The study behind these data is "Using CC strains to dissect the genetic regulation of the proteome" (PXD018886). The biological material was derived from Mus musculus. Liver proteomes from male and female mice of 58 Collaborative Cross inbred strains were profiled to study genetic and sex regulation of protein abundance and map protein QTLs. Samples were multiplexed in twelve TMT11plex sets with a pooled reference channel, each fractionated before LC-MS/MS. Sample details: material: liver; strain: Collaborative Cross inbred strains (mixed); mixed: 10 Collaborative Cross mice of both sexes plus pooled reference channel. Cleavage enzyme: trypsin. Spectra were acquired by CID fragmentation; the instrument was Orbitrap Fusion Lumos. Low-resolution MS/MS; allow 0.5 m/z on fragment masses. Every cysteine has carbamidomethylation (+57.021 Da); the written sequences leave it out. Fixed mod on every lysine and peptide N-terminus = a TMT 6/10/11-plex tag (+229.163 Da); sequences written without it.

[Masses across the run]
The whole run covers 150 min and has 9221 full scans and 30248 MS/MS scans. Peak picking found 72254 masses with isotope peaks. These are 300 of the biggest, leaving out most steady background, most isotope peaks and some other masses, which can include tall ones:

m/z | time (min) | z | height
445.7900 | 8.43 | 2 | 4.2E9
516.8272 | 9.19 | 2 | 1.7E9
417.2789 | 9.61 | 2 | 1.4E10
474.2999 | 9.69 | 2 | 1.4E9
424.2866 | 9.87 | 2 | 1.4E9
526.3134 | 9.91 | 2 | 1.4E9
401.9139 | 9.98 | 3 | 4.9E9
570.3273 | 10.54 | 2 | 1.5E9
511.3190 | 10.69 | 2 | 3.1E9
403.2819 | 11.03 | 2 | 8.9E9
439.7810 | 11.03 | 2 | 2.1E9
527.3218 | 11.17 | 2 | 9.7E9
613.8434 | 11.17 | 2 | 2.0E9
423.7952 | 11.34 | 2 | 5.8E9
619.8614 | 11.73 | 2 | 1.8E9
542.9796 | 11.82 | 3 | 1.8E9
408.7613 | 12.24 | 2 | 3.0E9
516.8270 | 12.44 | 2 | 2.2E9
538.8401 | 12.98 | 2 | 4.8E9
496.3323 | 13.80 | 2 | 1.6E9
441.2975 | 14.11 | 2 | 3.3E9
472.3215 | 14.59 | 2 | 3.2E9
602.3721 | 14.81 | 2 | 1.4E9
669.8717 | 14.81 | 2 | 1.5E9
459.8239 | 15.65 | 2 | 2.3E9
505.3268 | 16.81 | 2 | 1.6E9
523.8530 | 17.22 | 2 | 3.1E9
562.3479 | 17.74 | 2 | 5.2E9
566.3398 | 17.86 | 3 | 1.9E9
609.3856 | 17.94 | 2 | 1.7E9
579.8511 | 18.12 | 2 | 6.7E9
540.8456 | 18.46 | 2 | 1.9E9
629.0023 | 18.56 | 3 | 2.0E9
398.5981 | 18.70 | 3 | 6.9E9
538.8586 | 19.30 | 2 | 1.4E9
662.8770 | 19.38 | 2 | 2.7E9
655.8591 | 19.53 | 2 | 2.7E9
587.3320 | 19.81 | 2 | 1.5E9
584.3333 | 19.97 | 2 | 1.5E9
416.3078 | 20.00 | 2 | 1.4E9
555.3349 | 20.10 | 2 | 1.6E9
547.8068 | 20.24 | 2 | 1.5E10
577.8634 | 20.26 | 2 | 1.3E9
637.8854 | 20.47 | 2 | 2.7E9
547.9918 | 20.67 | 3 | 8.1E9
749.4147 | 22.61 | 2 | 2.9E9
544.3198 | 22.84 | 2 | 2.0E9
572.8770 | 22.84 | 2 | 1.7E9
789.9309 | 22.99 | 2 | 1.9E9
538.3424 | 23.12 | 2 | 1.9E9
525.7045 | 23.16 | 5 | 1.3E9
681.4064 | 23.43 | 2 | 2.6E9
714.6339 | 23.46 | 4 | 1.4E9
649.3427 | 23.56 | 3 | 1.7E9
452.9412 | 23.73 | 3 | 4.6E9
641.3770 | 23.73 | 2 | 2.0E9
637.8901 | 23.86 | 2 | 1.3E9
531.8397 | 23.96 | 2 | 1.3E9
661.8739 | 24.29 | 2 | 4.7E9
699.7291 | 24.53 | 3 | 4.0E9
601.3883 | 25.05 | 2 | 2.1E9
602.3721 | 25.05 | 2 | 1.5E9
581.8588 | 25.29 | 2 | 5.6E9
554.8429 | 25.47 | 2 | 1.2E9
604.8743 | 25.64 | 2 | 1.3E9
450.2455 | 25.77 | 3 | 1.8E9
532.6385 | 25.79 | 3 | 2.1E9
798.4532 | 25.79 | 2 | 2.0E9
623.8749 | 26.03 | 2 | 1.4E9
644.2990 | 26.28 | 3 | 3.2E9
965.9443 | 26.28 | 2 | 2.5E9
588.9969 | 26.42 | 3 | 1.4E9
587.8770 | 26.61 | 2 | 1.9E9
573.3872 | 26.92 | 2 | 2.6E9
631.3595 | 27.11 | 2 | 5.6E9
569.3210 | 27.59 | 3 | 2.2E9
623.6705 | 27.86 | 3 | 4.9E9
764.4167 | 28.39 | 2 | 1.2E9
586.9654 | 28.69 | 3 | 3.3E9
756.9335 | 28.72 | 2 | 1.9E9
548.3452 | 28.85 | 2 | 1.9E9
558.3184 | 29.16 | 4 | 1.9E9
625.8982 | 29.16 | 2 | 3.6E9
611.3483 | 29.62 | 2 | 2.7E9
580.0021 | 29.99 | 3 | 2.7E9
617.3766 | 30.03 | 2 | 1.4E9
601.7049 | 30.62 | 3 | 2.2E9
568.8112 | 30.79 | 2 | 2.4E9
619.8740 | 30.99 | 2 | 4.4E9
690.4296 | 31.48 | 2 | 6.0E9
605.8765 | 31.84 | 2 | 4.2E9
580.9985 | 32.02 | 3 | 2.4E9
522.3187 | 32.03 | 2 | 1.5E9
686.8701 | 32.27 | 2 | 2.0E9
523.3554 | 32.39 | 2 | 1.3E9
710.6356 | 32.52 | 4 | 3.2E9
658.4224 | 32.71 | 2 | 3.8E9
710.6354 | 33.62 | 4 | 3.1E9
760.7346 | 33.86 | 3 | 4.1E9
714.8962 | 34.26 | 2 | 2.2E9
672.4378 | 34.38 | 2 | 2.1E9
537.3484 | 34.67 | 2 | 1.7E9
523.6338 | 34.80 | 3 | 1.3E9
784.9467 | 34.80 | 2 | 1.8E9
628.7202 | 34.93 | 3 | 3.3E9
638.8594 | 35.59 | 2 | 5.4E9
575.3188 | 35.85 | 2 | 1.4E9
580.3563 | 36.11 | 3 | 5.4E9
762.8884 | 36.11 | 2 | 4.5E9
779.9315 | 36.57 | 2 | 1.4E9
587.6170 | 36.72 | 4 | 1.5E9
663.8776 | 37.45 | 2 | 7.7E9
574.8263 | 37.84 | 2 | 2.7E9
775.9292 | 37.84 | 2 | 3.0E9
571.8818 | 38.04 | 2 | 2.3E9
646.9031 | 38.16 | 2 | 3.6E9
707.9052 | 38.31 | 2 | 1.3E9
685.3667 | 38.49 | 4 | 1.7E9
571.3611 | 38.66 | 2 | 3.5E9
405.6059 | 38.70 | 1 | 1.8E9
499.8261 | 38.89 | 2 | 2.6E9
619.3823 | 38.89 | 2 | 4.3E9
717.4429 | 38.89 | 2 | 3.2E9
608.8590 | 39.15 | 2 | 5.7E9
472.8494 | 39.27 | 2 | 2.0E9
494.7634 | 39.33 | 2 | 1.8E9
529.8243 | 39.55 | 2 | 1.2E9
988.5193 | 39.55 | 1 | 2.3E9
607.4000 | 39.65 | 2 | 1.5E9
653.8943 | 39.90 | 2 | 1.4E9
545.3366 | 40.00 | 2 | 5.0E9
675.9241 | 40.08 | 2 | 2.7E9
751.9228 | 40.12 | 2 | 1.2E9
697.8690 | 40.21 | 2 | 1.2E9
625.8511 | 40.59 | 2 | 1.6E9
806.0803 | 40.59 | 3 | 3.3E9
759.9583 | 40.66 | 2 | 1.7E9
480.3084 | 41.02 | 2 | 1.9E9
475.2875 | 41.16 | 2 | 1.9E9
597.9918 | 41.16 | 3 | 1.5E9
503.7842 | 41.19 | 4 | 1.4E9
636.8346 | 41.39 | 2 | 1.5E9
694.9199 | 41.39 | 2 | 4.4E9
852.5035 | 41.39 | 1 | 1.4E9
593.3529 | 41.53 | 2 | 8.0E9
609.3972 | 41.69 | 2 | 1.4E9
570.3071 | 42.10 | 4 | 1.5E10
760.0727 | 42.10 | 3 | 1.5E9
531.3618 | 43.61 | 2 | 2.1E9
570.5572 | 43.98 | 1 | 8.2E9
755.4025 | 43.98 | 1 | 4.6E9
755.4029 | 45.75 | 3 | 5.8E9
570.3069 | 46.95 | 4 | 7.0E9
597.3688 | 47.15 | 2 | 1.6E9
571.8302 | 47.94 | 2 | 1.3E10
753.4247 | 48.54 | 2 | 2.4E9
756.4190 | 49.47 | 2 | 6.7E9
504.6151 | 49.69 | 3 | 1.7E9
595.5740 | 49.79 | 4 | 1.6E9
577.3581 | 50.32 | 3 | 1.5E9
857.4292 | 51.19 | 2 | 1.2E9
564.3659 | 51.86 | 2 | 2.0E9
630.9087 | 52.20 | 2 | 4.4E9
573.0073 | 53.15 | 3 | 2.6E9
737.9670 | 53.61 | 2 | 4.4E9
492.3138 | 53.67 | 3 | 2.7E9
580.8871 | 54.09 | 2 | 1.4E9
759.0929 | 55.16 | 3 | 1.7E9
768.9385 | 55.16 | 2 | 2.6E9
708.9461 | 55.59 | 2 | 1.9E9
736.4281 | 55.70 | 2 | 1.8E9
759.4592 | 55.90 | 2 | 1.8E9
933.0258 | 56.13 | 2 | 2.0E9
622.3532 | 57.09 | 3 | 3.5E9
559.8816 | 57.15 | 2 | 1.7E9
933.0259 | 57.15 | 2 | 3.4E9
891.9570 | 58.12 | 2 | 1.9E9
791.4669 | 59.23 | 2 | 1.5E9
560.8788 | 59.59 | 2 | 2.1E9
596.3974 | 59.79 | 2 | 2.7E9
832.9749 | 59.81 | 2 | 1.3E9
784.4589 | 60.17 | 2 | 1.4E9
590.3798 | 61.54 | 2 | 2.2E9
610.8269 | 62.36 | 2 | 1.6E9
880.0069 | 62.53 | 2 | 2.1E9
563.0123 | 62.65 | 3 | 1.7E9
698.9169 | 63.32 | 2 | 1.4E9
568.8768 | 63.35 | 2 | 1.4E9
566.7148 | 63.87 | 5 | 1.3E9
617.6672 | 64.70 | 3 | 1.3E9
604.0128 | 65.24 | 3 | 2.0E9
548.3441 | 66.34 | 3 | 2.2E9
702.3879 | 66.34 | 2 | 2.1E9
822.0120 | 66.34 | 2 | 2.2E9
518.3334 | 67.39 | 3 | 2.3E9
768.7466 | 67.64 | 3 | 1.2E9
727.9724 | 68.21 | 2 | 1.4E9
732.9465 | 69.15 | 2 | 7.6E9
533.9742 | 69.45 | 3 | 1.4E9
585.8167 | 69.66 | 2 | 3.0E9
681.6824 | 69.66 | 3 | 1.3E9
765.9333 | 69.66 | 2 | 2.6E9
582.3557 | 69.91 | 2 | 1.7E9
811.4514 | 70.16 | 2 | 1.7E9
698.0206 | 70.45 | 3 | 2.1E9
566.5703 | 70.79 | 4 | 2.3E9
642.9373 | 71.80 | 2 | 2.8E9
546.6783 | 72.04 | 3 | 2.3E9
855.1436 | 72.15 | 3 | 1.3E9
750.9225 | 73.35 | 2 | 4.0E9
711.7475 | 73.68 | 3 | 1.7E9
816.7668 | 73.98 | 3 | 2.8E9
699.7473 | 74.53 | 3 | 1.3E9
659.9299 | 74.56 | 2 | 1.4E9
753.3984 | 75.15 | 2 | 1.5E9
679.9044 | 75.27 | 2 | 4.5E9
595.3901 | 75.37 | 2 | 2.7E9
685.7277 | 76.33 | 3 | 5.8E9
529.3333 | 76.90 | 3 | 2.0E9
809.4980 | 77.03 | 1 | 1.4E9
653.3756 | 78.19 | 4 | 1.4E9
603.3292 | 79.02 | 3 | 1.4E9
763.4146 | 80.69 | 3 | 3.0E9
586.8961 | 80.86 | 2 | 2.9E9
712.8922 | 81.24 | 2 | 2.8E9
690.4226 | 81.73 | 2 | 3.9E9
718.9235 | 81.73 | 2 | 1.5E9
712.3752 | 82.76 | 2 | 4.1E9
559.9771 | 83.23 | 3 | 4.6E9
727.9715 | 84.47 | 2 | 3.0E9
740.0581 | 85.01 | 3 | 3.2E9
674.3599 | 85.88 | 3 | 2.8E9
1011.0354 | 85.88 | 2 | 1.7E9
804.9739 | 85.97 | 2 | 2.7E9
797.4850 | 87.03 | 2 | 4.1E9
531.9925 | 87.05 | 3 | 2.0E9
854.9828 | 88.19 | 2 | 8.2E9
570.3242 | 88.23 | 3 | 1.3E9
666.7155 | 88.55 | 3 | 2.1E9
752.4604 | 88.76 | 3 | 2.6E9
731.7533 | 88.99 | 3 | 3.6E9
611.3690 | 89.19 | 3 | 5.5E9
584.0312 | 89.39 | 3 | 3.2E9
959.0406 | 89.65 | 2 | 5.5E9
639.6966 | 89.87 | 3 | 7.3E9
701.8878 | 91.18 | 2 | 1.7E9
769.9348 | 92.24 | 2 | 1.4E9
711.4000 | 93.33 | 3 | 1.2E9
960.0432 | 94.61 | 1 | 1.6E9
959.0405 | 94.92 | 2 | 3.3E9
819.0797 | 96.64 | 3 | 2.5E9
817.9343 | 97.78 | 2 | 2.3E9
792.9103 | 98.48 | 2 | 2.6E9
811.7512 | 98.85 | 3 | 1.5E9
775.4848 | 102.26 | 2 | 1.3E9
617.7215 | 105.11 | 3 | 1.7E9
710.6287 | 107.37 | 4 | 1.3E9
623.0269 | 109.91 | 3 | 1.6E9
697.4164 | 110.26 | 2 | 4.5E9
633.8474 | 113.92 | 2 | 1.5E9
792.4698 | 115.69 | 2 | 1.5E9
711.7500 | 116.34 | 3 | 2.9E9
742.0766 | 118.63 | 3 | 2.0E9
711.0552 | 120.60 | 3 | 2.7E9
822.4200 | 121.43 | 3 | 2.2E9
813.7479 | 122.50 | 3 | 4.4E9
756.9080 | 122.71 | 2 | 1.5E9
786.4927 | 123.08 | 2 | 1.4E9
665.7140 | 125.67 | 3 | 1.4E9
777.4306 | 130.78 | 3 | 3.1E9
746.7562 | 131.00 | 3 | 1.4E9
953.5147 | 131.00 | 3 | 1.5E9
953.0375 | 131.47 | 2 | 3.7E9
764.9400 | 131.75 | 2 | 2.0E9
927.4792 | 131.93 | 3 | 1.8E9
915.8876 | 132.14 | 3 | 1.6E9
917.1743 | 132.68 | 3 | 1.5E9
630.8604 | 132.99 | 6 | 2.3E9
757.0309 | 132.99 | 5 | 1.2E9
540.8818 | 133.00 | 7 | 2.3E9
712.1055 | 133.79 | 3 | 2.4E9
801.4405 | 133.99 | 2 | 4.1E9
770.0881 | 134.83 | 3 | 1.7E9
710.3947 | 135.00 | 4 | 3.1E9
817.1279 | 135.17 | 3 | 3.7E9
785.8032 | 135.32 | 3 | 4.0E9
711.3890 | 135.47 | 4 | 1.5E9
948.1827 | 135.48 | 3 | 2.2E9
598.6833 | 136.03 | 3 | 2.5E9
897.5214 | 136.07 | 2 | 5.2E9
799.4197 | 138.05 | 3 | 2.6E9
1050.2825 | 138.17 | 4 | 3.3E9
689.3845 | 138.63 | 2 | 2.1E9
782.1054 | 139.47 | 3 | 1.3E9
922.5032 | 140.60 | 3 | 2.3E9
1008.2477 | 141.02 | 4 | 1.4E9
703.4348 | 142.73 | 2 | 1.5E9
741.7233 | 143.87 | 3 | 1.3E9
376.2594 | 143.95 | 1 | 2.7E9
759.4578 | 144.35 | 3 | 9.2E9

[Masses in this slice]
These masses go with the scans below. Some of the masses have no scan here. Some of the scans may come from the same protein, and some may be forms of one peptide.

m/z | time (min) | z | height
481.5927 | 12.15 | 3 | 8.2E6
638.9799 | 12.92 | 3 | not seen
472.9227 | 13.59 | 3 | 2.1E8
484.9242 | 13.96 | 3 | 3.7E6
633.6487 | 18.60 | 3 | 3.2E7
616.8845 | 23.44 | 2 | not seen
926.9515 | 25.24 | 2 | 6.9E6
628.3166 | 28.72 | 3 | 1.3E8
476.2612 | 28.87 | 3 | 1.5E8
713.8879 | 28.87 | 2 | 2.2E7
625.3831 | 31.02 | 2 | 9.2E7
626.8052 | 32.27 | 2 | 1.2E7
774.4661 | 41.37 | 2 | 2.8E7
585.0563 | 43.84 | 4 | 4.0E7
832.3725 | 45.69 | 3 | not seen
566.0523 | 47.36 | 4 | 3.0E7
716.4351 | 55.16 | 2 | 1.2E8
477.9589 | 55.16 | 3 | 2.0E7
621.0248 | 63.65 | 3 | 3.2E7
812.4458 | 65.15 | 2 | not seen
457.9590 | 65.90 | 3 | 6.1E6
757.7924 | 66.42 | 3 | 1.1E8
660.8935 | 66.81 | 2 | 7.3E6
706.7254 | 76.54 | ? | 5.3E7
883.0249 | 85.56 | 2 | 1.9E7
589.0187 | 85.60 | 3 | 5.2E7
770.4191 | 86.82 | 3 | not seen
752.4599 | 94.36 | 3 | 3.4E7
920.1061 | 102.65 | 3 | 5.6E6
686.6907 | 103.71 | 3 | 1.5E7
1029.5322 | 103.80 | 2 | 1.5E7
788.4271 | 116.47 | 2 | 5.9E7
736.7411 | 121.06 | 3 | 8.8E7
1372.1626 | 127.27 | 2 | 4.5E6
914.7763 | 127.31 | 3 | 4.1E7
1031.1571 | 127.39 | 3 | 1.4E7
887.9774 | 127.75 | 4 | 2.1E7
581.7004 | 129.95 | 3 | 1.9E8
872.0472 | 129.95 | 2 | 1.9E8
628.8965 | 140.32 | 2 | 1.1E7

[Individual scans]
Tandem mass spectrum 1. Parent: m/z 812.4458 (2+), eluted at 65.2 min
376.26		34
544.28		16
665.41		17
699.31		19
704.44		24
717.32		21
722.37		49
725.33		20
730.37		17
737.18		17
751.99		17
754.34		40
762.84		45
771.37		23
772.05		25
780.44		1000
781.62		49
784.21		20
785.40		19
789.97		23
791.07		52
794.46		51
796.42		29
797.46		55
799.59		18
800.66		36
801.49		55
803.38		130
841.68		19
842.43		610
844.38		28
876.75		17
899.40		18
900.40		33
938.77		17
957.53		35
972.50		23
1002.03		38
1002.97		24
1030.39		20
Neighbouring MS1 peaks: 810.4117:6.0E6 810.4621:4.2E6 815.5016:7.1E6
Interpretation: SLNWLEM(+15.99)EK, 0.90
Labelled peaks: y1 (376.26) | b6 (972.50) | precursor-H2O 2+ (803.38)

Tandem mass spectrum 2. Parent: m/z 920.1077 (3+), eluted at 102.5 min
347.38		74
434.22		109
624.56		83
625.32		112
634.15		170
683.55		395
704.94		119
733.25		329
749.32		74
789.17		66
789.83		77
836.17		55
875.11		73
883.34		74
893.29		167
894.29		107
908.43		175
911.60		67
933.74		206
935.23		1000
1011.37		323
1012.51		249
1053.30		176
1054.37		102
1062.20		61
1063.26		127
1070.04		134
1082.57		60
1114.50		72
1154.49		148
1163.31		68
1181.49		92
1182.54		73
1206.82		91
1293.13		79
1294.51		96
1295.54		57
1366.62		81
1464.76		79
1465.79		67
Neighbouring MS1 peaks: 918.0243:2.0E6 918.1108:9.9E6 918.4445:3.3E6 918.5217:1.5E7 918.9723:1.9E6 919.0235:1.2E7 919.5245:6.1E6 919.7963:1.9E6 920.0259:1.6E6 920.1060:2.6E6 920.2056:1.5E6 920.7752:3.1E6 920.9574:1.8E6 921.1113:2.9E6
Interpretation: VM(+15.99)EMFQPSAVVLQCGSDSLSGDR, 0.50; VMEM(+15.99)FQPSAVVLQCGSDSLSGDR, 0.50
Labelled peaks for the leading candidate: y4 (434.22) | y6 (634.15) | y7 (749.32) | y8 (836.17) | y9 (893.29) | y10 (1053.30) | y11 (1181.49) | y12 (1294.51) | b5 (883.34) | b6 (1011.37) | b10 2+ (683.55) | b11 (1464.76) | b11 2+ (733.25) | b12 2+ (789.83) | b14 2+ (933.74) | b17 2+ (1063.26) | b19-H2O 2+ or b19-NH3 2+ (1154.49) | b20 2+ or y22-H2O 2+ (1206.82) | y9 isotope (894.29) | b6 isotope (1012.51) | y10 isotope (1054.37) | y11 isotope (1182.54) | y12 isotope (1295.54) | b11 isotope (1465.79)

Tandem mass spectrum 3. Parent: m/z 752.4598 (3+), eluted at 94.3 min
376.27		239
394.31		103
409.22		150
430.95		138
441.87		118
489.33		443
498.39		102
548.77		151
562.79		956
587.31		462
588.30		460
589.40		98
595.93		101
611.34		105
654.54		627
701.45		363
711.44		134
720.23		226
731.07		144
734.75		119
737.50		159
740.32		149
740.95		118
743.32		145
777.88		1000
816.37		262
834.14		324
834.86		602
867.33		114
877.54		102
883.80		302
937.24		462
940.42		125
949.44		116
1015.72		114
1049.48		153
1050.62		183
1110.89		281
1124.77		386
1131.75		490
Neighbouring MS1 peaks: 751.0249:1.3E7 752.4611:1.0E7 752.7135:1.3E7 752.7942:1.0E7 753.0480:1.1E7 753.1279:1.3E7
Interpretation: KPPTLEPSMDIVLK, 0.99
Labelled peaks: y1 (376.27) | y2 (489.33) | y4 (701.45) | y5 (816.37) | y8 (1131.75) | b1 (587.31) | b4 2+ (441.87) | b5 2+ (498.39) | b6 (1124.77) | b6 2+ (562.79) | b7 2+ (611.34) | b9 2+ (720.23) | b10 2+ (777.88) | b12 2+ (883.80) | b13 2+ (940.42) | b9-H2O 2+ (711.44) | y13 2+ or b11 2+ (834.86)

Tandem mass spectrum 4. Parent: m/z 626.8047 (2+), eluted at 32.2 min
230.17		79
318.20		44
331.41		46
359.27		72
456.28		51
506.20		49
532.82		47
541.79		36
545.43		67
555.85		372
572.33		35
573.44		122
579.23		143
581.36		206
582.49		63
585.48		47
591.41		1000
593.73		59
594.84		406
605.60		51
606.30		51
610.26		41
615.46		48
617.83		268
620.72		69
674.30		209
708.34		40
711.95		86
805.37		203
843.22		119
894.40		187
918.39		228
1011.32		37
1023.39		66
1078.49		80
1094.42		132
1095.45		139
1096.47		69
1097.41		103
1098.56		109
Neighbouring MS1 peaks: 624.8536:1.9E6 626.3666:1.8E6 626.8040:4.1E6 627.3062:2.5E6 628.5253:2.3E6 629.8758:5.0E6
Interpretation: EWEMLCR, 0.99
Labelled peaks: y4 (579.23) | y5 (708.34) | y6 (894.40) | b1 (359.27) | b2 (545.43) | b3 (674.30) | b4 (805.37) | b5 (918.39) | b6 (1078.49) | y2-NH3 (318.20) | precursor-H2O 2+ (617.83)

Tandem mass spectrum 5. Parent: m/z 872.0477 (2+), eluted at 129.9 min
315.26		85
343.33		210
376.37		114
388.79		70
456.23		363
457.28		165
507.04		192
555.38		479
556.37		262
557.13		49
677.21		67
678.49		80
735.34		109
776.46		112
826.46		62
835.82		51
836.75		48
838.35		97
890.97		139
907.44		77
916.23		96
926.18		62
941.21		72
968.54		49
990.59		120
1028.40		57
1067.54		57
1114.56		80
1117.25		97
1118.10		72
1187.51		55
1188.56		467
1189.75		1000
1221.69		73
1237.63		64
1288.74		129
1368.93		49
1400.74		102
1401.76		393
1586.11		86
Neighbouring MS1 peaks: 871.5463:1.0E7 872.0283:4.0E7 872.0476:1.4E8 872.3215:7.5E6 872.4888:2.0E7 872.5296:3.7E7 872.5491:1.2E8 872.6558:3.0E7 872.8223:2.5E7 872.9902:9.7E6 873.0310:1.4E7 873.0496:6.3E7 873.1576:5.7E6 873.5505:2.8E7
Interpretation: ILVPALMVTAEK, 0.99
Labelled peaks: y1 (376.37) | y4 (677.21) | y5 (776.46) | y6 (907.44) | y9 (1188.56) | y11 (1400.74) | b1 (343.33) | b2 (456.23) | b3 (555.38) | b10-NH3 (1221.69) | a1 (315.26)

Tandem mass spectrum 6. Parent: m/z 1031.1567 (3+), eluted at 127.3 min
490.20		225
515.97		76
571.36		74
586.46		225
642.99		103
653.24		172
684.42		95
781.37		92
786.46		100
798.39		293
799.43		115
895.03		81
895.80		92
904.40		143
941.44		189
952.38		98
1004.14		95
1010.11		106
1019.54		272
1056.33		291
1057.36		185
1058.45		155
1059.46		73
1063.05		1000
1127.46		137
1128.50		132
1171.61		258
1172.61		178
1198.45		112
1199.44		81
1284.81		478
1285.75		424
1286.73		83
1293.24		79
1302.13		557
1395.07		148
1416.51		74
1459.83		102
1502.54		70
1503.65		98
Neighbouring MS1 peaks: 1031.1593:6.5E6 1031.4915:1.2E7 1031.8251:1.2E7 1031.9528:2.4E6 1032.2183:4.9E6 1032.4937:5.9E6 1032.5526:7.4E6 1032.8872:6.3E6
Interpretation: VIEINPYLLGTM(+15.99)SGCAADCQYWER, 0.99
Labelled peaks: y3 (490.20) | y4 (653.24) | y6 (941.44) | y7 (1056.33) | y8 (1127.46) | y9 (1198.45) | y12 (1502.54) | y15 2+ (904.40) | b3 (571.36) | b4 (684.42) | b5 (798.39) | b8 (1171.61) | b8 2+ (586.46) | b9 (1284.81) | b9 2+ (642.99) | b22 2+ (1395.07) | b12-H2O 2+ (786.46) | y5 or b5-NH3 (781.37) | y15-NH3 2+ or y15-H2O 2+ (895.80) | y16-NH3 2+ or y16-H2O 2+ (952.38) | b5 isotope (799.43) | y7 isotope (1057.36) | b8 isotope (1172.61) | y9 isotope (1199.44) | b9 isotope (1285.75)

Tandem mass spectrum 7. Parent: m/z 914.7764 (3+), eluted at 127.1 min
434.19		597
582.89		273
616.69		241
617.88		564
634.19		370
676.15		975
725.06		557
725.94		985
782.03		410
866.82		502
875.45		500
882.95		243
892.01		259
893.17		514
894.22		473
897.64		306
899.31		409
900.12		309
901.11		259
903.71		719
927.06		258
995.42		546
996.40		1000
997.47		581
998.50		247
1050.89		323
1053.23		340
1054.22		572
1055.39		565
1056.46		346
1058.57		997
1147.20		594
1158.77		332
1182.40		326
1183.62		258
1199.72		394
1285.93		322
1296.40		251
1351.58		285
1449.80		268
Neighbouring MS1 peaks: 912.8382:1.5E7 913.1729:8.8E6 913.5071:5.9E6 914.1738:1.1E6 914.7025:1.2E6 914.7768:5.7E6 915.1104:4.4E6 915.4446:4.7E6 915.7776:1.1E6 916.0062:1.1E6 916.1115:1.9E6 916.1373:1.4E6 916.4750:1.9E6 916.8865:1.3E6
Interpretation: VMEMFQPSAVVLQCGSDSLSGDR, 0.90
Labelled peaks: y4 (434.19) | y6 (634.19) | y9 (893.17) | y10 (1053.23) | b6 (995.42) | b11 2+ (725.06)

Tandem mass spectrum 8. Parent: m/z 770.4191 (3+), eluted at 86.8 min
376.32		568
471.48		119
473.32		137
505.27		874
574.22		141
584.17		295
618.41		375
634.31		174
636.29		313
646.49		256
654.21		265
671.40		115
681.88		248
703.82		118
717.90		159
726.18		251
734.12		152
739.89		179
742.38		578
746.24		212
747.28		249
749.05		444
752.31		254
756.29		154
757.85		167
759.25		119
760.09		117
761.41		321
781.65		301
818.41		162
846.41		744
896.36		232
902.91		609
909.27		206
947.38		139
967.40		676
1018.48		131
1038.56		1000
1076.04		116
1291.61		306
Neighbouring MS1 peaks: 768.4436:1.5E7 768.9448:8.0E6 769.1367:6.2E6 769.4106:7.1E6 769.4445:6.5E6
Interpretation: QLYFQEPGVAEAELEK, 0.99
Labelled peaks: y1 (376.32) | y2 (505.27) | y3 (618.41) | y4 (747.28) | y5 (818.41) | y6 (947.38) | y7 (1018.48) | y10 2+ (636.29) | b2 (471.48) | b3 (634.31) | b5 (909.27) | b6 (1038.56) | b9 (1291.61) | b9 2+ (646.49) | b10 2+ (681.88) | b11 2+ (746.24) | b13 2+ (846.41) | b14 2+ (902.91) | b15 2+ (967.40) | b12 2+ or b4 (781.65)

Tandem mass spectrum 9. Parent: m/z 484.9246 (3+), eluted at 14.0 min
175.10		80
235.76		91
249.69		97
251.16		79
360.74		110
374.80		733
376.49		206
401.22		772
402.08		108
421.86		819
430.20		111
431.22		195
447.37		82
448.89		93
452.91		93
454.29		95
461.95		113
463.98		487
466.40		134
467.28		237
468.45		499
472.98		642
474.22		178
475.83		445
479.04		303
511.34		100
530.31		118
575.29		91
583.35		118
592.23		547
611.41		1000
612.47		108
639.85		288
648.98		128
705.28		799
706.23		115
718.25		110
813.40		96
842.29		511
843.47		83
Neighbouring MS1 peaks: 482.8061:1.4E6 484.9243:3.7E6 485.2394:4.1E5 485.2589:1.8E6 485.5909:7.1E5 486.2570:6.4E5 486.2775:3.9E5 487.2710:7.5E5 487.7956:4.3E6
Interpretation: GNPLHLCQER, 0.99
Labelled peaks: y1 (175.10) | y4 (592.23) | y5 (705.28) | y6 (842.29) | y6 2+ (421.86) | b2 (401.22) | b4 (611.41) | b5 2+ (374.80) | b6 2+ (431.22) | b7 2+ (511.34) | b9 2+ (639.85) | a4 (583.35) | precursor-H2O 3+ (479.04) | b2 isotope (402.08) | b4 isotope (612.47) | y5 isotope (706.23) | y6 isotope (843.47)

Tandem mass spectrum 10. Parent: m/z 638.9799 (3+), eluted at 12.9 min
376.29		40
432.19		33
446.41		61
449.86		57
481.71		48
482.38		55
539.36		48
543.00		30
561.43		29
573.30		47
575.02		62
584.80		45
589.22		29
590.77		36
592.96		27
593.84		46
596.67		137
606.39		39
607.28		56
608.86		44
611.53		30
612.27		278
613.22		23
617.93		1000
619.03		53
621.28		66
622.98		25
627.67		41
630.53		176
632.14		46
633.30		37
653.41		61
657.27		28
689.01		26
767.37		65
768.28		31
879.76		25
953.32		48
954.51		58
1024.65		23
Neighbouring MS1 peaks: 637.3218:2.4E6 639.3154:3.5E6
Interpretation: EM(+15.99)M(+15.99)THAWNNYK, 0.90
Labelled peaks: y1 (376.29) | y2 (539.36) | y4 (767.37) | y6 (1024.65) | b6 2+ (481.71) | b9 2+ (689.01) | y4 isotope (768.28)

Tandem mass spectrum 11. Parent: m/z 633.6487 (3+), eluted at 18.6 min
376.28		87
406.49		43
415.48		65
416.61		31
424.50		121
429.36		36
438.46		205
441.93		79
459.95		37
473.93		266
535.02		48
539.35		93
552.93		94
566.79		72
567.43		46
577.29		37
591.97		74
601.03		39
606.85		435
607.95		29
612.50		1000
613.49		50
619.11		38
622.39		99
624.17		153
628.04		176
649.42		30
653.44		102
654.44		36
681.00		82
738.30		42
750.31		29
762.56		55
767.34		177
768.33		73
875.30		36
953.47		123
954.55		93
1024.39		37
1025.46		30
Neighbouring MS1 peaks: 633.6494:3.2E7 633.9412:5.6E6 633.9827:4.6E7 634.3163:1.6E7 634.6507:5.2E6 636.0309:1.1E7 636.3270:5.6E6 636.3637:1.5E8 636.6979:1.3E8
Against scan 10, the neutral mass is about 15.99 Da lighter. Recurring here: scan 10's y1, y2, y4 and y6. Moved by the same mass, divided by the ion's charge: scan 10's b6 2+ to 473.93, b9 2+ to 681.00.
Interpretation: EM(+15.99)MTHAWNNYK, 0.50; EMM(+15.99)THAWNNYK, 0.50
Labelled peaks for the leading candidate: y1 (376.28) | y2 (539.35) | y3 (653.44) | y4 (767.34) | y5 (953.47) | y6 (1024.39) | b4 (738.30) | b5 (875.30) | b5 2+ (438.46) | b6 2+ (473.93) | b7 2+ (566.79) | b8 2+ (624.17) | b9 2+ (681.00) | precursor-H2O 3+ (628.04) | y3 isotope (654.44) | y4 isotope (768.33) | y5 isotope (954.55) | y6 isotope (1025.46)

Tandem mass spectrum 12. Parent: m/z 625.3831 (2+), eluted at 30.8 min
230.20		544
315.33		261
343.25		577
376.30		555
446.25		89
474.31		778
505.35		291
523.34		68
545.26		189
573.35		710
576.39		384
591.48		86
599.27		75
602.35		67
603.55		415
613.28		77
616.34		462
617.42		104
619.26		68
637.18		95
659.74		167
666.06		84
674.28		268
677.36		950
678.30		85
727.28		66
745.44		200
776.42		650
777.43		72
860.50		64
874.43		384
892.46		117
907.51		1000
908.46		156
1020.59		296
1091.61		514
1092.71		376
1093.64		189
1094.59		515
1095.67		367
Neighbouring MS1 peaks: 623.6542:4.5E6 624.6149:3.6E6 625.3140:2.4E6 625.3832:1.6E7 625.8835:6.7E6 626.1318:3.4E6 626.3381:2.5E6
Compared with scan 5, the neutral mass is about 493.33 Da lighter. Shared peaks include that scan's b1, y1, y4, y5 and y6.
Interpretation: LMVTAEK, 0.99
Labelled peaks: y1 (376.30) | y2 (505.35) | y3 (576.39) | y4 (677.36) | y5 (776.42) | y6 (907.51) | b1 (343.25) | b2 (474.31) | b3 (573.35) | b4 (674.28) | b5 (745.44) | b6 (874.43) | b5-H2O (727.28) | a1 (315.33) | a2 (446.25) | a3 (545.26) | precursor-H2O 2+ (616.34) | y4 isotope (678.30) | y5 isotope (777.43) | y6 isotope (908.46)

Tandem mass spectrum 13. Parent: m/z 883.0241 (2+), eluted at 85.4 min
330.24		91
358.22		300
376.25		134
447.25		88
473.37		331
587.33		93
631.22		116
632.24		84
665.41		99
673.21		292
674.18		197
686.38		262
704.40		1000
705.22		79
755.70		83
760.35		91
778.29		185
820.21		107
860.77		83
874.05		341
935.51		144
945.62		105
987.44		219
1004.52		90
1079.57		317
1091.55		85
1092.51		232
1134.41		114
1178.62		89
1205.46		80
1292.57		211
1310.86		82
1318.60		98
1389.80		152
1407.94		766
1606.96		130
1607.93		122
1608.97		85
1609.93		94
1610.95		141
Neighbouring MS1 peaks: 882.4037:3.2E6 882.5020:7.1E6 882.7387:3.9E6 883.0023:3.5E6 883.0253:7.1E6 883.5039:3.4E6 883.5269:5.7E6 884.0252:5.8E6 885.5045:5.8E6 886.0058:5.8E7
Interpretation: QPPLIWDVNPK, 0.99
Labelled peaks: y1 (376.25) | y2 (473.37) | y3 (587.33) | y4 (686.38) | y6 (987.44) | y9 (1310.86) | y10 (1407.94) | y10 2+ (704.40) | b1 (358.22) | b4 (665.41) | b7 (1079.57) | b8 (1178.62) | b9 (1292.57) | b10 (1389.80) | a1 (330.24) | precursor-H2O 2+ (874.05)

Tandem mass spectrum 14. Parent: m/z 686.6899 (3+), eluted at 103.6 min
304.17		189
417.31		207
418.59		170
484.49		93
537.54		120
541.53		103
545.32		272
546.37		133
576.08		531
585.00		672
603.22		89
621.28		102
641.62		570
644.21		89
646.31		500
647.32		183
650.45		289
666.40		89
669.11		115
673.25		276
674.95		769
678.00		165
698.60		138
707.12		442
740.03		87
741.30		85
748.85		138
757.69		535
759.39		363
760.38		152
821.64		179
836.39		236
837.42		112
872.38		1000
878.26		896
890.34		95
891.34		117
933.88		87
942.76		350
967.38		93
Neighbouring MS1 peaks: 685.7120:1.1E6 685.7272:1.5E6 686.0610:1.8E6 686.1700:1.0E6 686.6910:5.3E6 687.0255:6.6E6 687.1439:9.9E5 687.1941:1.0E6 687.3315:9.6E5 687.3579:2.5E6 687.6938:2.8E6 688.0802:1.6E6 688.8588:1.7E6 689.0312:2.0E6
Interpretation: SLSGVYMNSMLTQIER, 0.99
Labelled peaks: y2 (304.17) | y3 (417.31) | y4 (545.32) | y5 (646.31) | y6 (759.39) | y7 (890.34) | b5 (673.25) | b6 (836.39) | b7 (967.38) | b8 2+ (541.53) | b9 2+ (585.00) | b10 2+ (650.45) | b11 2+ (707.12) | b12 2+ (757.69) | b13 2+ (821.64) | b14 2+ (878.26) | b15 2+ (942.76) | y7-H2O (872.38) | y5 isotope (647.32) | y6 isotope (760.38) | b6 isotope (837.42)

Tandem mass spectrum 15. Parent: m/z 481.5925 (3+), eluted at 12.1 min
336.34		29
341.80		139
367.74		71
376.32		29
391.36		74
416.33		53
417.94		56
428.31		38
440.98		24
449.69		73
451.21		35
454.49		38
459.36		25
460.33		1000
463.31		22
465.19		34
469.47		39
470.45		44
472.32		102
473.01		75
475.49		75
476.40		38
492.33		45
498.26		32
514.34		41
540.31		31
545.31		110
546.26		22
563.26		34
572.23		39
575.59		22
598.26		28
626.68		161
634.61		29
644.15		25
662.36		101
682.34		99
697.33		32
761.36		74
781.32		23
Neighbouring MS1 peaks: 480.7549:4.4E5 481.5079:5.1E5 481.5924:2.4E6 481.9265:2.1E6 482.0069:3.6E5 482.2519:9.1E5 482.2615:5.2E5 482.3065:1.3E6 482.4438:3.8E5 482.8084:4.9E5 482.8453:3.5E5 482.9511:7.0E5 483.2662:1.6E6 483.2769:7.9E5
Interpretation: M(+15.99)DAVVHEIQR, 0.99
Labelled peaks: y3 (416.33) | y4 (545.31) | y5 (682.34) | y5 2+ (341.80) | y6 2+ (391.36) | b2 (492.33) | b3 (563.26) | b4 (662.36) | b5 (761.36) | b6 2+ (449.69) | y4 isotope (546.26)

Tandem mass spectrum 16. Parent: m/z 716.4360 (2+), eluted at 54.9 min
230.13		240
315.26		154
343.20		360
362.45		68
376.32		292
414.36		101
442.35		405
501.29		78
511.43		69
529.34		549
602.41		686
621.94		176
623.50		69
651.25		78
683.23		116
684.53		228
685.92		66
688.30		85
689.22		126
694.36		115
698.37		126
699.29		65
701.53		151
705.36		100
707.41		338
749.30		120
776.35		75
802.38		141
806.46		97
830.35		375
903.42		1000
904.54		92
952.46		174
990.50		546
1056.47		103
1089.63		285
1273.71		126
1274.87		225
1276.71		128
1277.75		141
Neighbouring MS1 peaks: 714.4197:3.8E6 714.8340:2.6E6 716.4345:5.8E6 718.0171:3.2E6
Interpretation: LVSPGFPEK, 0.99
Labelled peaks: y1 (376.32) | y3 (602.41) | y4 (749.30) | y5 (806.46) | y6 (903.42) | y7 (990.50) | y8 (1089.63) | b1 (343.20) | b2 (442.35) | b3 (529.34) | b5 (683.23) | b6 (830.35) | b8 (1056.47) | b3-H2O (511.43) | a1 (315.26) | a2 (414.36) | a3 (501.29) | a6 (802.38) | precursor-H2O 2+ (707.41) | y6 isotope (904.54)

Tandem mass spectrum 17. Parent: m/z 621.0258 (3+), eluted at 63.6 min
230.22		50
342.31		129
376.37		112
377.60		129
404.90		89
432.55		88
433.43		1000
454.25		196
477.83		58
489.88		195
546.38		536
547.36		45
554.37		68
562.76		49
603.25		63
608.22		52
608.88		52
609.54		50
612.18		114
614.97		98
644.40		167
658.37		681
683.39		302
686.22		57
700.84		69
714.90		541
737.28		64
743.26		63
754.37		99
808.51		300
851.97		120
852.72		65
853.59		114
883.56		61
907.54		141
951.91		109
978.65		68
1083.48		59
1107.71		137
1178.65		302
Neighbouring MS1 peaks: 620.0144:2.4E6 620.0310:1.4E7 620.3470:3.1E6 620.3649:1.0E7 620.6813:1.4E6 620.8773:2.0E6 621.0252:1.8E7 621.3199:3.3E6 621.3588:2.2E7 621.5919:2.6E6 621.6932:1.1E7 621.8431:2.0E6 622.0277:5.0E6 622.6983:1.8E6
Interpretation: ELQHALSVYTGGK, 0.70
Labelled peaks: y1 (376.37) | y2 (433.43) | y5 (754.37) | y6 (853.59) | y9 2+ (562.76) | b5 (808.51) | b5 2+ (404.90) | b8 (1107.71) | b11 2+ (714.90)

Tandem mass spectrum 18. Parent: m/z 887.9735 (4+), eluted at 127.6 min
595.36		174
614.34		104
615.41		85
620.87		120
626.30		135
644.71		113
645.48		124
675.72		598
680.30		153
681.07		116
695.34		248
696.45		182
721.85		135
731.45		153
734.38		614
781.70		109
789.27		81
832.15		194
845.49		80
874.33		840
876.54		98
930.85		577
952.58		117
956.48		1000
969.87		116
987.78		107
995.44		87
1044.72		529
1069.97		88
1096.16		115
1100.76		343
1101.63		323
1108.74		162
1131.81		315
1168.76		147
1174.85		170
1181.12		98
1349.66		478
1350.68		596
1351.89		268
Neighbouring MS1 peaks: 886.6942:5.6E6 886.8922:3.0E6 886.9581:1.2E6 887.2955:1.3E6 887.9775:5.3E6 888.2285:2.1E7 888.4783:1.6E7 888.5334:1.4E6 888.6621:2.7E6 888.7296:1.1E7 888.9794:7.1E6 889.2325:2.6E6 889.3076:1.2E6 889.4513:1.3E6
Interpretation: IPADQGIAGHVATTGQILNIPDAYAHPLFYR, 0.99
Labelled peaks: y5 (695.34) | y6 (832.15) | y11 (1349.66) | y14 2+ (845.49) | y21 2+ (1181.12) | b4 (626.30) | b8 (995.44) | b10 2+ (595.36) | b12 2+ (680.30) | b16 2+ (874.33) | b17 2+ (930.85) | b20 2+ (1100.76) | b11 2+ or y16 3+ (644.71)

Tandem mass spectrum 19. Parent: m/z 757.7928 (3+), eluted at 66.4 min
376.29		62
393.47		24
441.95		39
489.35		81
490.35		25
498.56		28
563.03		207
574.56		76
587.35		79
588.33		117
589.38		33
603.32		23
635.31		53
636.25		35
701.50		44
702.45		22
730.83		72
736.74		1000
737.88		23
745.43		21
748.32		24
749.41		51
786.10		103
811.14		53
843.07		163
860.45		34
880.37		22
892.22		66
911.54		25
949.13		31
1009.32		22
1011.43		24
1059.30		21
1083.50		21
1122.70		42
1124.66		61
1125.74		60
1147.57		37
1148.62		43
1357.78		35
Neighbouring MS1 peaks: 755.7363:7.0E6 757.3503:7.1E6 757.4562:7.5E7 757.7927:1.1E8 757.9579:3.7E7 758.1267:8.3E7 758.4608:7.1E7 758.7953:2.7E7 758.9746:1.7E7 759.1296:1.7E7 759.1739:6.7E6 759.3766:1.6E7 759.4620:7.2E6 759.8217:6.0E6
Compared with scan 3, the neutral mass is about 16.00 Da heavier. Recurring here: that scan's b1, b4 2+, b6, b6 2+, y1, y2 and y4. Shifted by that mass, divided by the ion's charge: scan 3's b10 2+ to 786.10, y8 to 1147.57.
Interpretation: KPPTLEPSM(+15.99)DIVLK, 0.99
Labelled peaks: y1 (376.29) | y2 (489.35) | y3 (588.33) | y4 (701.50) | y8 (1147.57) | y13 2+ (843.07) | b1 (587.35) | b4 2+ (441.95) | b6 (1124.66) | b6 2+ (563.03) | b10 2+ (786.10) | y11-H2O 2+ (736.74) | y2 isotope (490.35) | y3 isotope (589.38) | y4 isotope (702.45)

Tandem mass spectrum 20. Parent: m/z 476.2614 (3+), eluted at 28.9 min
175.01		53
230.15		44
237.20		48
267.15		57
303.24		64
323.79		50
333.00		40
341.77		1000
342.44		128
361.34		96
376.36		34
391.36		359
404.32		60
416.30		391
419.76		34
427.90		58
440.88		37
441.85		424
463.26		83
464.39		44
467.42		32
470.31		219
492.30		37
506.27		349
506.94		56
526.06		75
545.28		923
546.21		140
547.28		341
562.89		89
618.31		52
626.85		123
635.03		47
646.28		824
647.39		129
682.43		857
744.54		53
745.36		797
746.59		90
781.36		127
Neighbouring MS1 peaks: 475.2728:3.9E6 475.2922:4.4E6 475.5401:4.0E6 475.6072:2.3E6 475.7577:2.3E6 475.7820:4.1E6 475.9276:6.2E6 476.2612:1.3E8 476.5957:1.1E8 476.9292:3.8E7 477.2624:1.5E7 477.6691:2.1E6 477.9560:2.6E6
Against scan 15, the neutral mass is about 15.99 Da lighter. Recurring here: that scan's y3, y4, y5, y5 2+ and y6 2+. Moved by the same mass, divided by the ion's charge: scan 15's b3 to 547.28, b4 to 646.28, b5 to 745.36, b6 2+ to 441.85.
Interpretation: MDAVVHEIQR, 0.99
Labelled peaks: y1 (175.01) | y2 (303.24) | y3 (416.30) | y4 (545.28) | y5 (682.43) | y5 2+ (341.77) | y6 (781.36) | y6 2+ (391.36) | y7 2+ (440.88) | b1 (361.34) | b3 (547.28) | b4 (646.28) | b5 (745.36) | b6 2+ (441.85) | b7 2+ (506.27) | b8 2+ (562.89) | b9 2+ (626.85) | precursor-H2O 3+ (470.31) | y4 isotope (546.21) | b4 isotope (647.39)

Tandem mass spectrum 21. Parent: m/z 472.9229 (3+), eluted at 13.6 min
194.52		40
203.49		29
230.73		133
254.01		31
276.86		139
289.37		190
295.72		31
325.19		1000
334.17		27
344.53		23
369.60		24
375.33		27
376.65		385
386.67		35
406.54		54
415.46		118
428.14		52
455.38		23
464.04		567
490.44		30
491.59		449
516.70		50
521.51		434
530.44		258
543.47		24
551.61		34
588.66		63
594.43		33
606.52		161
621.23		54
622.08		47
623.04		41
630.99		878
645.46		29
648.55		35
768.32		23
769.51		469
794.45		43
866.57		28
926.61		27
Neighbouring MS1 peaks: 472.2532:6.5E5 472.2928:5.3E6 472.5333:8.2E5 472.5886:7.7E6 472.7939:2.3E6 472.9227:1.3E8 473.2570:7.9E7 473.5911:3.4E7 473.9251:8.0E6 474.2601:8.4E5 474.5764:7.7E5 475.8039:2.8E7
Interpretation: RFDYDDK, 0.99
Labelled peaks: y1 (376.65) | y2 (491.59) | y3 (606.52) | y4 (769.51) | b3 (648.55) | b3 2+ (325.19) | b4 2+ (406.54) | b5 (926.61) | b5 2+ (464.04) | b6 2+ (521.51) | y5-H2O (866.57)

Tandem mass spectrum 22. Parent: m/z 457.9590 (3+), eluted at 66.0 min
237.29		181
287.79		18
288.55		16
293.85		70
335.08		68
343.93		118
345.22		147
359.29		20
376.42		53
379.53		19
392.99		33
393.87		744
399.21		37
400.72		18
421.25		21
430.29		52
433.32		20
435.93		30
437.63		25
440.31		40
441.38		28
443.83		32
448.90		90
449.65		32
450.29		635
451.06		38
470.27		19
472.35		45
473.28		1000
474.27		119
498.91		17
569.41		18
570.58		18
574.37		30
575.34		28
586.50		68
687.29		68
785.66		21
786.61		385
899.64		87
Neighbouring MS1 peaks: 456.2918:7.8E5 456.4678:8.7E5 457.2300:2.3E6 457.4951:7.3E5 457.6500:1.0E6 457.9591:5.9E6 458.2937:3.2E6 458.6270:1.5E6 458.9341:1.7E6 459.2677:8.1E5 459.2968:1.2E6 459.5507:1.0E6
Interpretation: DALSAVLPK, 0.85
Labelled peaks: y1 (376.42) | y2 (473.28) | y2 2+ (237.29) | y3 (586.50) | y3 2+ (293.85) | b1 (345.22) | b5 (687.29) | b6 (786.61) | b6 2+ (393.87) | b7 (899.64) | b7 2+ (450.29) | y2 isotope (474.27)

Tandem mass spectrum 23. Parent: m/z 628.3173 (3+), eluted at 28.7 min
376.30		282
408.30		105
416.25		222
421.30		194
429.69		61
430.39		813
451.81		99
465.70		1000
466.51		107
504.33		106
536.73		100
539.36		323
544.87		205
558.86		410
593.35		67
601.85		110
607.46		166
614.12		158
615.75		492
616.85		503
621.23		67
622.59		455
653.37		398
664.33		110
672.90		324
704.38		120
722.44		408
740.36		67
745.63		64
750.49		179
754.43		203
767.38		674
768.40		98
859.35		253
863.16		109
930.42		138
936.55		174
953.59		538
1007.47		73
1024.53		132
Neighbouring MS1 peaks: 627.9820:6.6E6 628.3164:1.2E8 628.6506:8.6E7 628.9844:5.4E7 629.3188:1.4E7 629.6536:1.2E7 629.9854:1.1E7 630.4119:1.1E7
Compared with scan 10, the neutral mass is about 31.99 Da lighter. Recurring here: scan 10's y1, y2, y4 and y6. Shifted by that mass, divided by the ion's charge: that scan's b6 2+ to 465.70, b9 2+ to 672.90.
Interpretation: EMMTHAWNNYK, 0.99
Labelled peaks: y1 (376.30) | y2 (539.36) | y3 (653.37) | y4 (767.38) | y5 (953.59) | y6 (1024.53) | b3 (621.23) | b4 (722.44) | b5 (859.35) | b5 2+ (430.39) | b6 (930.42) | b6 2+ (465.70) | b7 2+ (558.86) | b8 2+ (615.75) | b9 2+ (672.90) | b10 2+ (754.43) | y4-NH3 (750.49) | y6-NH3 (1007.47) | b4-H2O (704.38) | b5-H2O 2+ (421.30) | a3 (593.35) | precursor-H2O 3+ (622.59) | y4 isotope (768.40)

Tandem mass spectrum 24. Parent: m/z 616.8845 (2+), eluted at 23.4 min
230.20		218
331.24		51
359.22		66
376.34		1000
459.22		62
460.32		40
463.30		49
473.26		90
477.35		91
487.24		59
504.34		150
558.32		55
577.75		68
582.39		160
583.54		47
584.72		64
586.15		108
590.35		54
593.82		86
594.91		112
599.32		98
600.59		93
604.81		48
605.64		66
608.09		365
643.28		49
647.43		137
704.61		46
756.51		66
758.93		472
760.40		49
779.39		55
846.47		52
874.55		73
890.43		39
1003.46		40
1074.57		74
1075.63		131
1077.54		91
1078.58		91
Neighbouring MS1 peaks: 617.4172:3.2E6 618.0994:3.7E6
Interpretation: ENLGITK, 0.99
Labelled peaks: y1 (376.34) | y2 (477.35) | y3 (590.35) | y4 (647.43) | y5 (760.40) | y6 (874.55) | b2 (473.26) | b3 (586.15) | b4 (643.28) | b5 (756.51) | y2-H2O (459.22) | a1 (331.24) | a3 (558.32) | precursor-H2O 2+ (608.09)

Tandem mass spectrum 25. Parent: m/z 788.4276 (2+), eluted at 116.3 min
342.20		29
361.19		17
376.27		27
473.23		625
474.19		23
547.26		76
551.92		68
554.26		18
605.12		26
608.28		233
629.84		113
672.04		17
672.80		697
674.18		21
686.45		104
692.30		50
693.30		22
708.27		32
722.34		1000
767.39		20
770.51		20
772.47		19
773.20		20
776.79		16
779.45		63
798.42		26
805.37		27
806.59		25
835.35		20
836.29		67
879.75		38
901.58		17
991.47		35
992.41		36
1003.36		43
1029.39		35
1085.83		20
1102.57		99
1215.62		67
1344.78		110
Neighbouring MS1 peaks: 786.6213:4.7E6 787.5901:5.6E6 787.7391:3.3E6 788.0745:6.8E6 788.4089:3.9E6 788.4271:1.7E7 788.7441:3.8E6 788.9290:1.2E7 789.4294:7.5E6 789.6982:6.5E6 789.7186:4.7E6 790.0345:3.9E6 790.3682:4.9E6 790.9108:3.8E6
Interpretation: FGLPETEVLEVN, 0.90
Labelled peaks: y3 (361.19) | y4 (474.19) | y9 (1029.39) | b3 (547.26) | b7 (1003.36) | b8 (1102.57) | b9 (1215.62) | b10 (1344.78) | precursor-H2O 2+ (779.45)

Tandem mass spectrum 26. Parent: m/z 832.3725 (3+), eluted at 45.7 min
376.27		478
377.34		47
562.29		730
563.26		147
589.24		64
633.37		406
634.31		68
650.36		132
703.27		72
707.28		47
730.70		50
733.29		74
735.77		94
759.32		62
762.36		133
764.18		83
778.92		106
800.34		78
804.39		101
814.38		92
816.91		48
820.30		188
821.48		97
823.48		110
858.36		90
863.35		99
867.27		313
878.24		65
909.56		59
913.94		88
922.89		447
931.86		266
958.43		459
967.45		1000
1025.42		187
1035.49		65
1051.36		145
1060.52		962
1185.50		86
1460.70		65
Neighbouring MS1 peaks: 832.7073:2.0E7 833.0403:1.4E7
Interpretation: MTTSGGGGFCDCGDTEAWK, 0.99
Labelled peaks: y1 (376.27) | y2 (562.29) | y3 (633.37) | y4 (762.36) | y5 (863.35) | y7 (1035.49) | y10 2+ (735.77) | b4 (650.36) | b5 (707.28) | b9 (1025.42) | b10 (1185.50) | b12 (1460.70) | b12 2+ (730.70) | b13 2+ (759.32) | b14 2+ (816.91) | b15 2+ (867.27) | b16 2+ (931.86) | b18 2+ (1060.52) | y11-H2O 2+ (800.34) | b7-NH3 (804.39) | b15-H2O 2+ (858.36) | b18-H2O 2+ (1051.36) | y1 isotope (377.34) | y3 isotope (634.31)

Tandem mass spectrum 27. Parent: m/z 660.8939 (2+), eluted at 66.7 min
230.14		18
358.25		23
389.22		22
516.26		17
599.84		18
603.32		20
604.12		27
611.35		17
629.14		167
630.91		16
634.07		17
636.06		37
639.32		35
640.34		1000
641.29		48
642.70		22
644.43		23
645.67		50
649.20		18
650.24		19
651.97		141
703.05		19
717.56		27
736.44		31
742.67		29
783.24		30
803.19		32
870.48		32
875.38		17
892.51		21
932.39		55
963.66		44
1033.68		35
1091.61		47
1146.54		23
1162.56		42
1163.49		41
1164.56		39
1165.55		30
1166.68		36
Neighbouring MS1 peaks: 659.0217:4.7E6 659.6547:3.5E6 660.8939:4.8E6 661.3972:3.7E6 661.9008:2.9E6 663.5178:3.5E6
Interpretation: QASILQYLR, 0.99
Labelled peaks: y7 (892.51) | y8 (963.66) | b1 (358.25) | b4 (629.14) | b5 (742.67) | b6 (870.48) | b7 (1033.68) | b8 (1146.54) | b4-H2O (611.35) | precursor-H2O 2+ (651.97)

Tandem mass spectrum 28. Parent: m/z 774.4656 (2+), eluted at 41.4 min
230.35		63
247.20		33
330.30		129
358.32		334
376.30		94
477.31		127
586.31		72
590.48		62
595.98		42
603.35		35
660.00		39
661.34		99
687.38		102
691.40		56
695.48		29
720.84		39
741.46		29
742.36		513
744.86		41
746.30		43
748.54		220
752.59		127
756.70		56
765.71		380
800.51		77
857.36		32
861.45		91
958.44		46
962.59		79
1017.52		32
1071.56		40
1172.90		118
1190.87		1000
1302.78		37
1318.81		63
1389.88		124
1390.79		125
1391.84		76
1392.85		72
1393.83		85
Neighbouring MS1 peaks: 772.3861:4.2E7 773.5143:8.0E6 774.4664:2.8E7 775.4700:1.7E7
Interpretation: QPMTLGTITK, 0.99
Labelled peaks: y1 (376.30) | y2 (477.31) | y3 (590.48) | y4 (691.40) | y5 (748.54) | y6 (861.45) | y7 (962.59) | y9 (1190.87) | y9 2+ (595.98) | b3 (586.31) | b4 (687.38) | b5 (800.51) | b6 (857.36) | b7 (958.44) | b8 (1071.56) | a1 (330.30) | b1 or y1-H2O (358.32) | precursor-H2O 2+ (765.71)

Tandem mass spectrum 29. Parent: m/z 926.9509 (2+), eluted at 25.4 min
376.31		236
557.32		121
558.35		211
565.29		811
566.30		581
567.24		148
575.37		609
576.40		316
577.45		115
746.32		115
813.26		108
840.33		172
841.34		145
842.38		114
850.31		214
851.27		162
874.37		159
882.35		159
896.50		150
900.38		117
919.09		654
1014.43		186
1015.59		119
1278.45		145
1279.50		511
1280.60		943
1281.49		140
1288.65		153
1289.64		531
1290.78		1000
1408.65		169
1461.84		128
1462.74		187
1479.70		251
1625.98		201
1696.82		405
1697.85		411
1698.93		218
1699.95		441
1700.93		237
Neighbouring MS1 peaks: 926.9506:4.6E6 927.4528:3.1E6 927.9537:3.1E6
Interpretation: YGDFQYCDQAK, 0.99
Labelled peaks: y1 (376.31) | y3 (575.37) | y5 (850.31) | y8 (1288.65) | b3 (565.29) | b5 (840.33) | b8 (1278.45) | y3-H2O (557.32) | y3-NH3 (558.35)

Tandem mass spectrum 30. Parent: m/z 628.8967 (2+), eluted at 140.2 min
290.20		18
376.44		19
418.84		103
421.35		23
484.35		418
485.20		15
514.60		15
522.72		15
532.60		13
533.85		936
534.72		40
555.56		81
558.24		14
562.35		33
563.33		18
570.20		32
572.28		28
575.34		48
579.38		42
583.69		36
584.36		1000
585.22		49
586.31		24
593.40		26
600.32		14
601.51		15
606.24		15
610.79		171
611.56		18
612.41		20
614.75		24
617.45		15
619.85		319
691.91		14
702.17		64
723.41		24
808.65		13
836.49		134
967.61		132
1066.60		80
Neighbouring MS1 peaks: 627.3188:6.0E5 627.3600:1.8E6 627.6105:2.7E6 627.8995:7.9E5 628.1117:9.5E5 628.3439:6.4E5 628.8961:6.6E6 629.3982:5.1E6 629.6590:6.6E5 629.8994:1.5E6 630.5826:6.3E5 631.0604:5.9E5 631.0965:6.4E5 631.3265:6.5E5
Compared with scan 5, this peptide measures about 486.30 Da lighter. The peaks in common include that scan's b3. Moved by the same mass: scan 5's y6 to 421.35 (y4 here), y9 to 702.17 (y7 here).
Interpretation: ILVPALMVTA, 0.99
Labelled peaks: y4 (421.35) | y5 (533.85) | y7 (702.17) | b3 (555.56) | b5 (723.41) | b6 (836.49) | b7 (967.61) | b8 (1066.60) | precursor-H2O 2+ (619.85) | y5 isotope (534.72)

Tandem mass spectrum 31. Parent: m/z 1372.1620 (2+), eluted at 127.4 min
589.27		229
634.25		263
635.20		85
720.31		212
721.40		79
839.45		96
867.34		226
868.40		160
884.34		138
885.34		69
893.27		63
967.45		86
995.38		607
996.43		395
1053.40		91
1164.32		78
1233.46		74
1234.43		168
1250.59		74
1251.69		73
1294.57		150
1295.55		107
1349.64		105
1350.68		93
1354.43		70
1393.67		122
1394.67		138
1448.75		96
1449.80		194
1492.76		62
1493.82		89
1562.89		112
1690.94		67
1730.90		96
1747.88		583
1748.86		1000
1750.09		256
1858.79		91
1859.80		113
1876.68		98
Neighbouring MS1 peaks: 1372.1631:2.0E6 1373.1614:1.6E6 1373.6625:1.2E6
Interpretation: VMEMFQPSAVVLQCGSDSLSGDR selected as M+1, 0.65; VMEMFQ(+0.98)PSAVVLQCGSDSLSGDR, 0.25
Labelled peaks for the leading candidate: y6 (634.25) | y9 (893.27) | y10 (1053.40) | y12 (1294.57) | y13 (1393.67) | y14 (1492.76) | y17 (1747.88) | b3 (589.27) | b4 (720.31) | b5 (867.34) | b6 (995.38) | b9 (1250.59) | b10 (1349.64) | b11 (1448.75) | y11-NH3 (1164.32) | y18-NH3 (1858.79) | b9-NH3 (1233.46) | a5 (839.45) | a6 (967.45) | y6 isotope (635.20) | b4 isotope (721.40) | b5 isotope (868.40) | b6 isotope (996.43) | y12 isotope (1295.55) | b10 isotope (1350.68) | y18-NH3 isotope (1859.80)

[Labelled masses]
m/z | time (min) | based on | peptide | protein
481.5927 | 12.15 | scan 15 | M(+15.99)DAVVHEIQR | Cyp2e1
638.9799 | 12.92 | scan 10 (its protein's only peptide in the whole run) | EM(+15.99)M(+15.99)THAWNNYK | Man1a1 (rests on one peptide)
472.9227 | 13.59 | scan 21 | RFDYDDK | Cyp2e1
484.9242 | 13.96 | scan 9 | GNPLHLCQER | Ubr2
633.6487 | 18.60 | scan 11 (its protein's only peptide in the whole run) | EM(+15.99)MTHAWNNYK (site uncertain) | Man1a1 (rests on one peptide)
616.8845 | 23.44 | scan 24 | ENLGITK | Slco1a1
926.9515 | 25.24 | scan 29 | YGDFQYCDQAK | Ubr2
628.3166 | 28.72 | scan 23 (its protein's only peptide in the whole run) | EMMTHAWNNYK | Man1a1 (rests on one peptide)
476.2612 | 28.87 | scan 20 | MDAVVHEIQR | Cyp2e1
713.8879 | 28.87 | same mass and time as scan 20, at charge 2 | MDAVVHEIQR | Cyp2e1
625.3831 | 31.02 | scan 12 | LMVTAEK | Ephx2
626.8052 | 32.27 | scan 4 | EWEMLCR | Rrp15
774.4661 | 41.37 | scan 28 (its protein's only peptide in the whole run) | QPMTLGTITK | Bcas3 (rests on one peptide)
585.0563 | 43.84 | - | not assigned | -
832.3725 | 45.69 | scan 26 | MTTSGGGGFCDCGDTEAWK | Ubr2
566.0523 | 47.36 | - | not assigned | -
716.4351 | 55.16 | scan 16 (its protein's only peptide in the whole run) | LVSPGFPEK | Masp2 (rests on one peptide)
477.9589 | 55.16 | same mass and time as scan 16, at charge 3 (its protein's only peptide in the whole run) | LVSPGFPEK | Masp2 (rests on one peptide)
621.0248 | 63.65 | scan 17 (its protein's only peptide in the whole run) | ELQHALSVYTGGK (uncertain) | Efcab3, if the peptide is right (rests on one peptide)
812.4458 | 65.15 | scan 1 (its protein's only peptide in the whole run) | SLNWLEM(+15.99)EK | Psmg2 (rests on one peptide)
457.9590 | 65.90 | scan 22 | DALSAVLPK | Pde2a
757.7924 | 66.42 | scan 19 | KPPTLEPSM(+15.99)DIVLK | Rrbp1
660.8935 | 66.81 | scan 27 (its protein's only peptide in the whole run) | QASILQYLR | F9 (rests on one peptide)
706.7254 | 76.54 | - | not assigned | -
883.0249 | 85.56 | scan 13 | QPPLIWDVNPK | St3gal4
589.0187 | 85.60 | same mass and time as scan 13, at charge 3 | QPPLIWDVNPK | St3gal4
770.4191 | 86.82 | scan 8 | QLYFQEPGVAEAELEK | Ephx2
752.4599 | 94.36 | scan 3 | KPPTLEPSMDIVLK | Rrbp1
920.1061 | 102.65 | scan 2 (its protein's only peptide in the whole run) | VM(+15.99)EMFQPSAVVLQCGSDSLSGDR (site uncertain) | Hdac1 (rests on one peptide)
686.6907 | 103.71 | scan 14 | SLSGVYMNSMLTQIER | Slco1a1
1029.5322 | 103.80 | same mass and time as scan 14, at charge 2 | SLSGVYMNSMLTQIER | Slco1a1
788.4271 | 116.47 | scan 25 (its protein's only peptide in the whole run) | FGLPETEVLEVN | Dgat2 (rests on one peptide)
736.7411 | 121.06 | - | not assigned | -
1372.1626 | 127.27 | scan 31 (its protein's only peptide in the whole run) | VMEMFQPSAVVLQCGSDSLSGDR selected as M+1 (uncertain) | Hdac1 (rests on one peptide)
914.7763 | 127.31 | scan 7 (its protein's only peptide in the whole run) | VMEMFQPSAVVLQCGSDSLSGDR | Hdac1 (rests on one peptide)
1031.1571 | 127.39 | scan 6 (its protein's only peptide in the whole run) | VIEINPYLLGTM(+15.99)SGCAADCQYWER | Psmb8 (rests on one peptide)
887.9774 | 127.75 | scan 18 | IPADQGIAGHVATTGQILNIPDAYAHPLFYR | Pde2a
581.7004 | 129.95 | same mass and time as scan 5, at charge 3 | ILVPALMVTAEK | Ephx2
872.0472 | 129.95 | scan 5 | ILVPALMVTAEK | Ephx2
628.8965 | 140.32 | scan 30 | ILVPALMVTA | Ephx2

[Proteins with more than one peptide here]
- Scans 5, 8, 12 and 30: 4 peptides of Bifunctional epoxide hydrolase 2 (Ephx2, P34914). These scans cover residues 382-397 and 483-494 of its 554 residues.
- Scans 9, 26 and 29: 3 peptides of E3 ubiquitin-protein ligase UBR2 (Ubr2, Q6WKZ8). These scans cover residues 140-158, 274-284 and 1711-1720 of its 1755 residues.
- Scans 14 and 24: 2 peptides of Solute carrier organic anion transporter family member 1A1 (Slco1a1, Q9QXZ6). These scans cover residues 34-49 and 297-303 of its 670 residues.
- Scans 15, 20 and 21: 2 peptides of Cytochrome P450 2E1 (Cyp2e1, Q05421). These scans cover residues 188-194 and 350-359 of its 493 residues.
- Scans 18 and 22: 2 peptides of cGMP-dependent 3',5'-cyclic phosphodiesterase (Pde2a, Q922S4). These scans cover residues 67-75 and 458-488 of its 939 residues.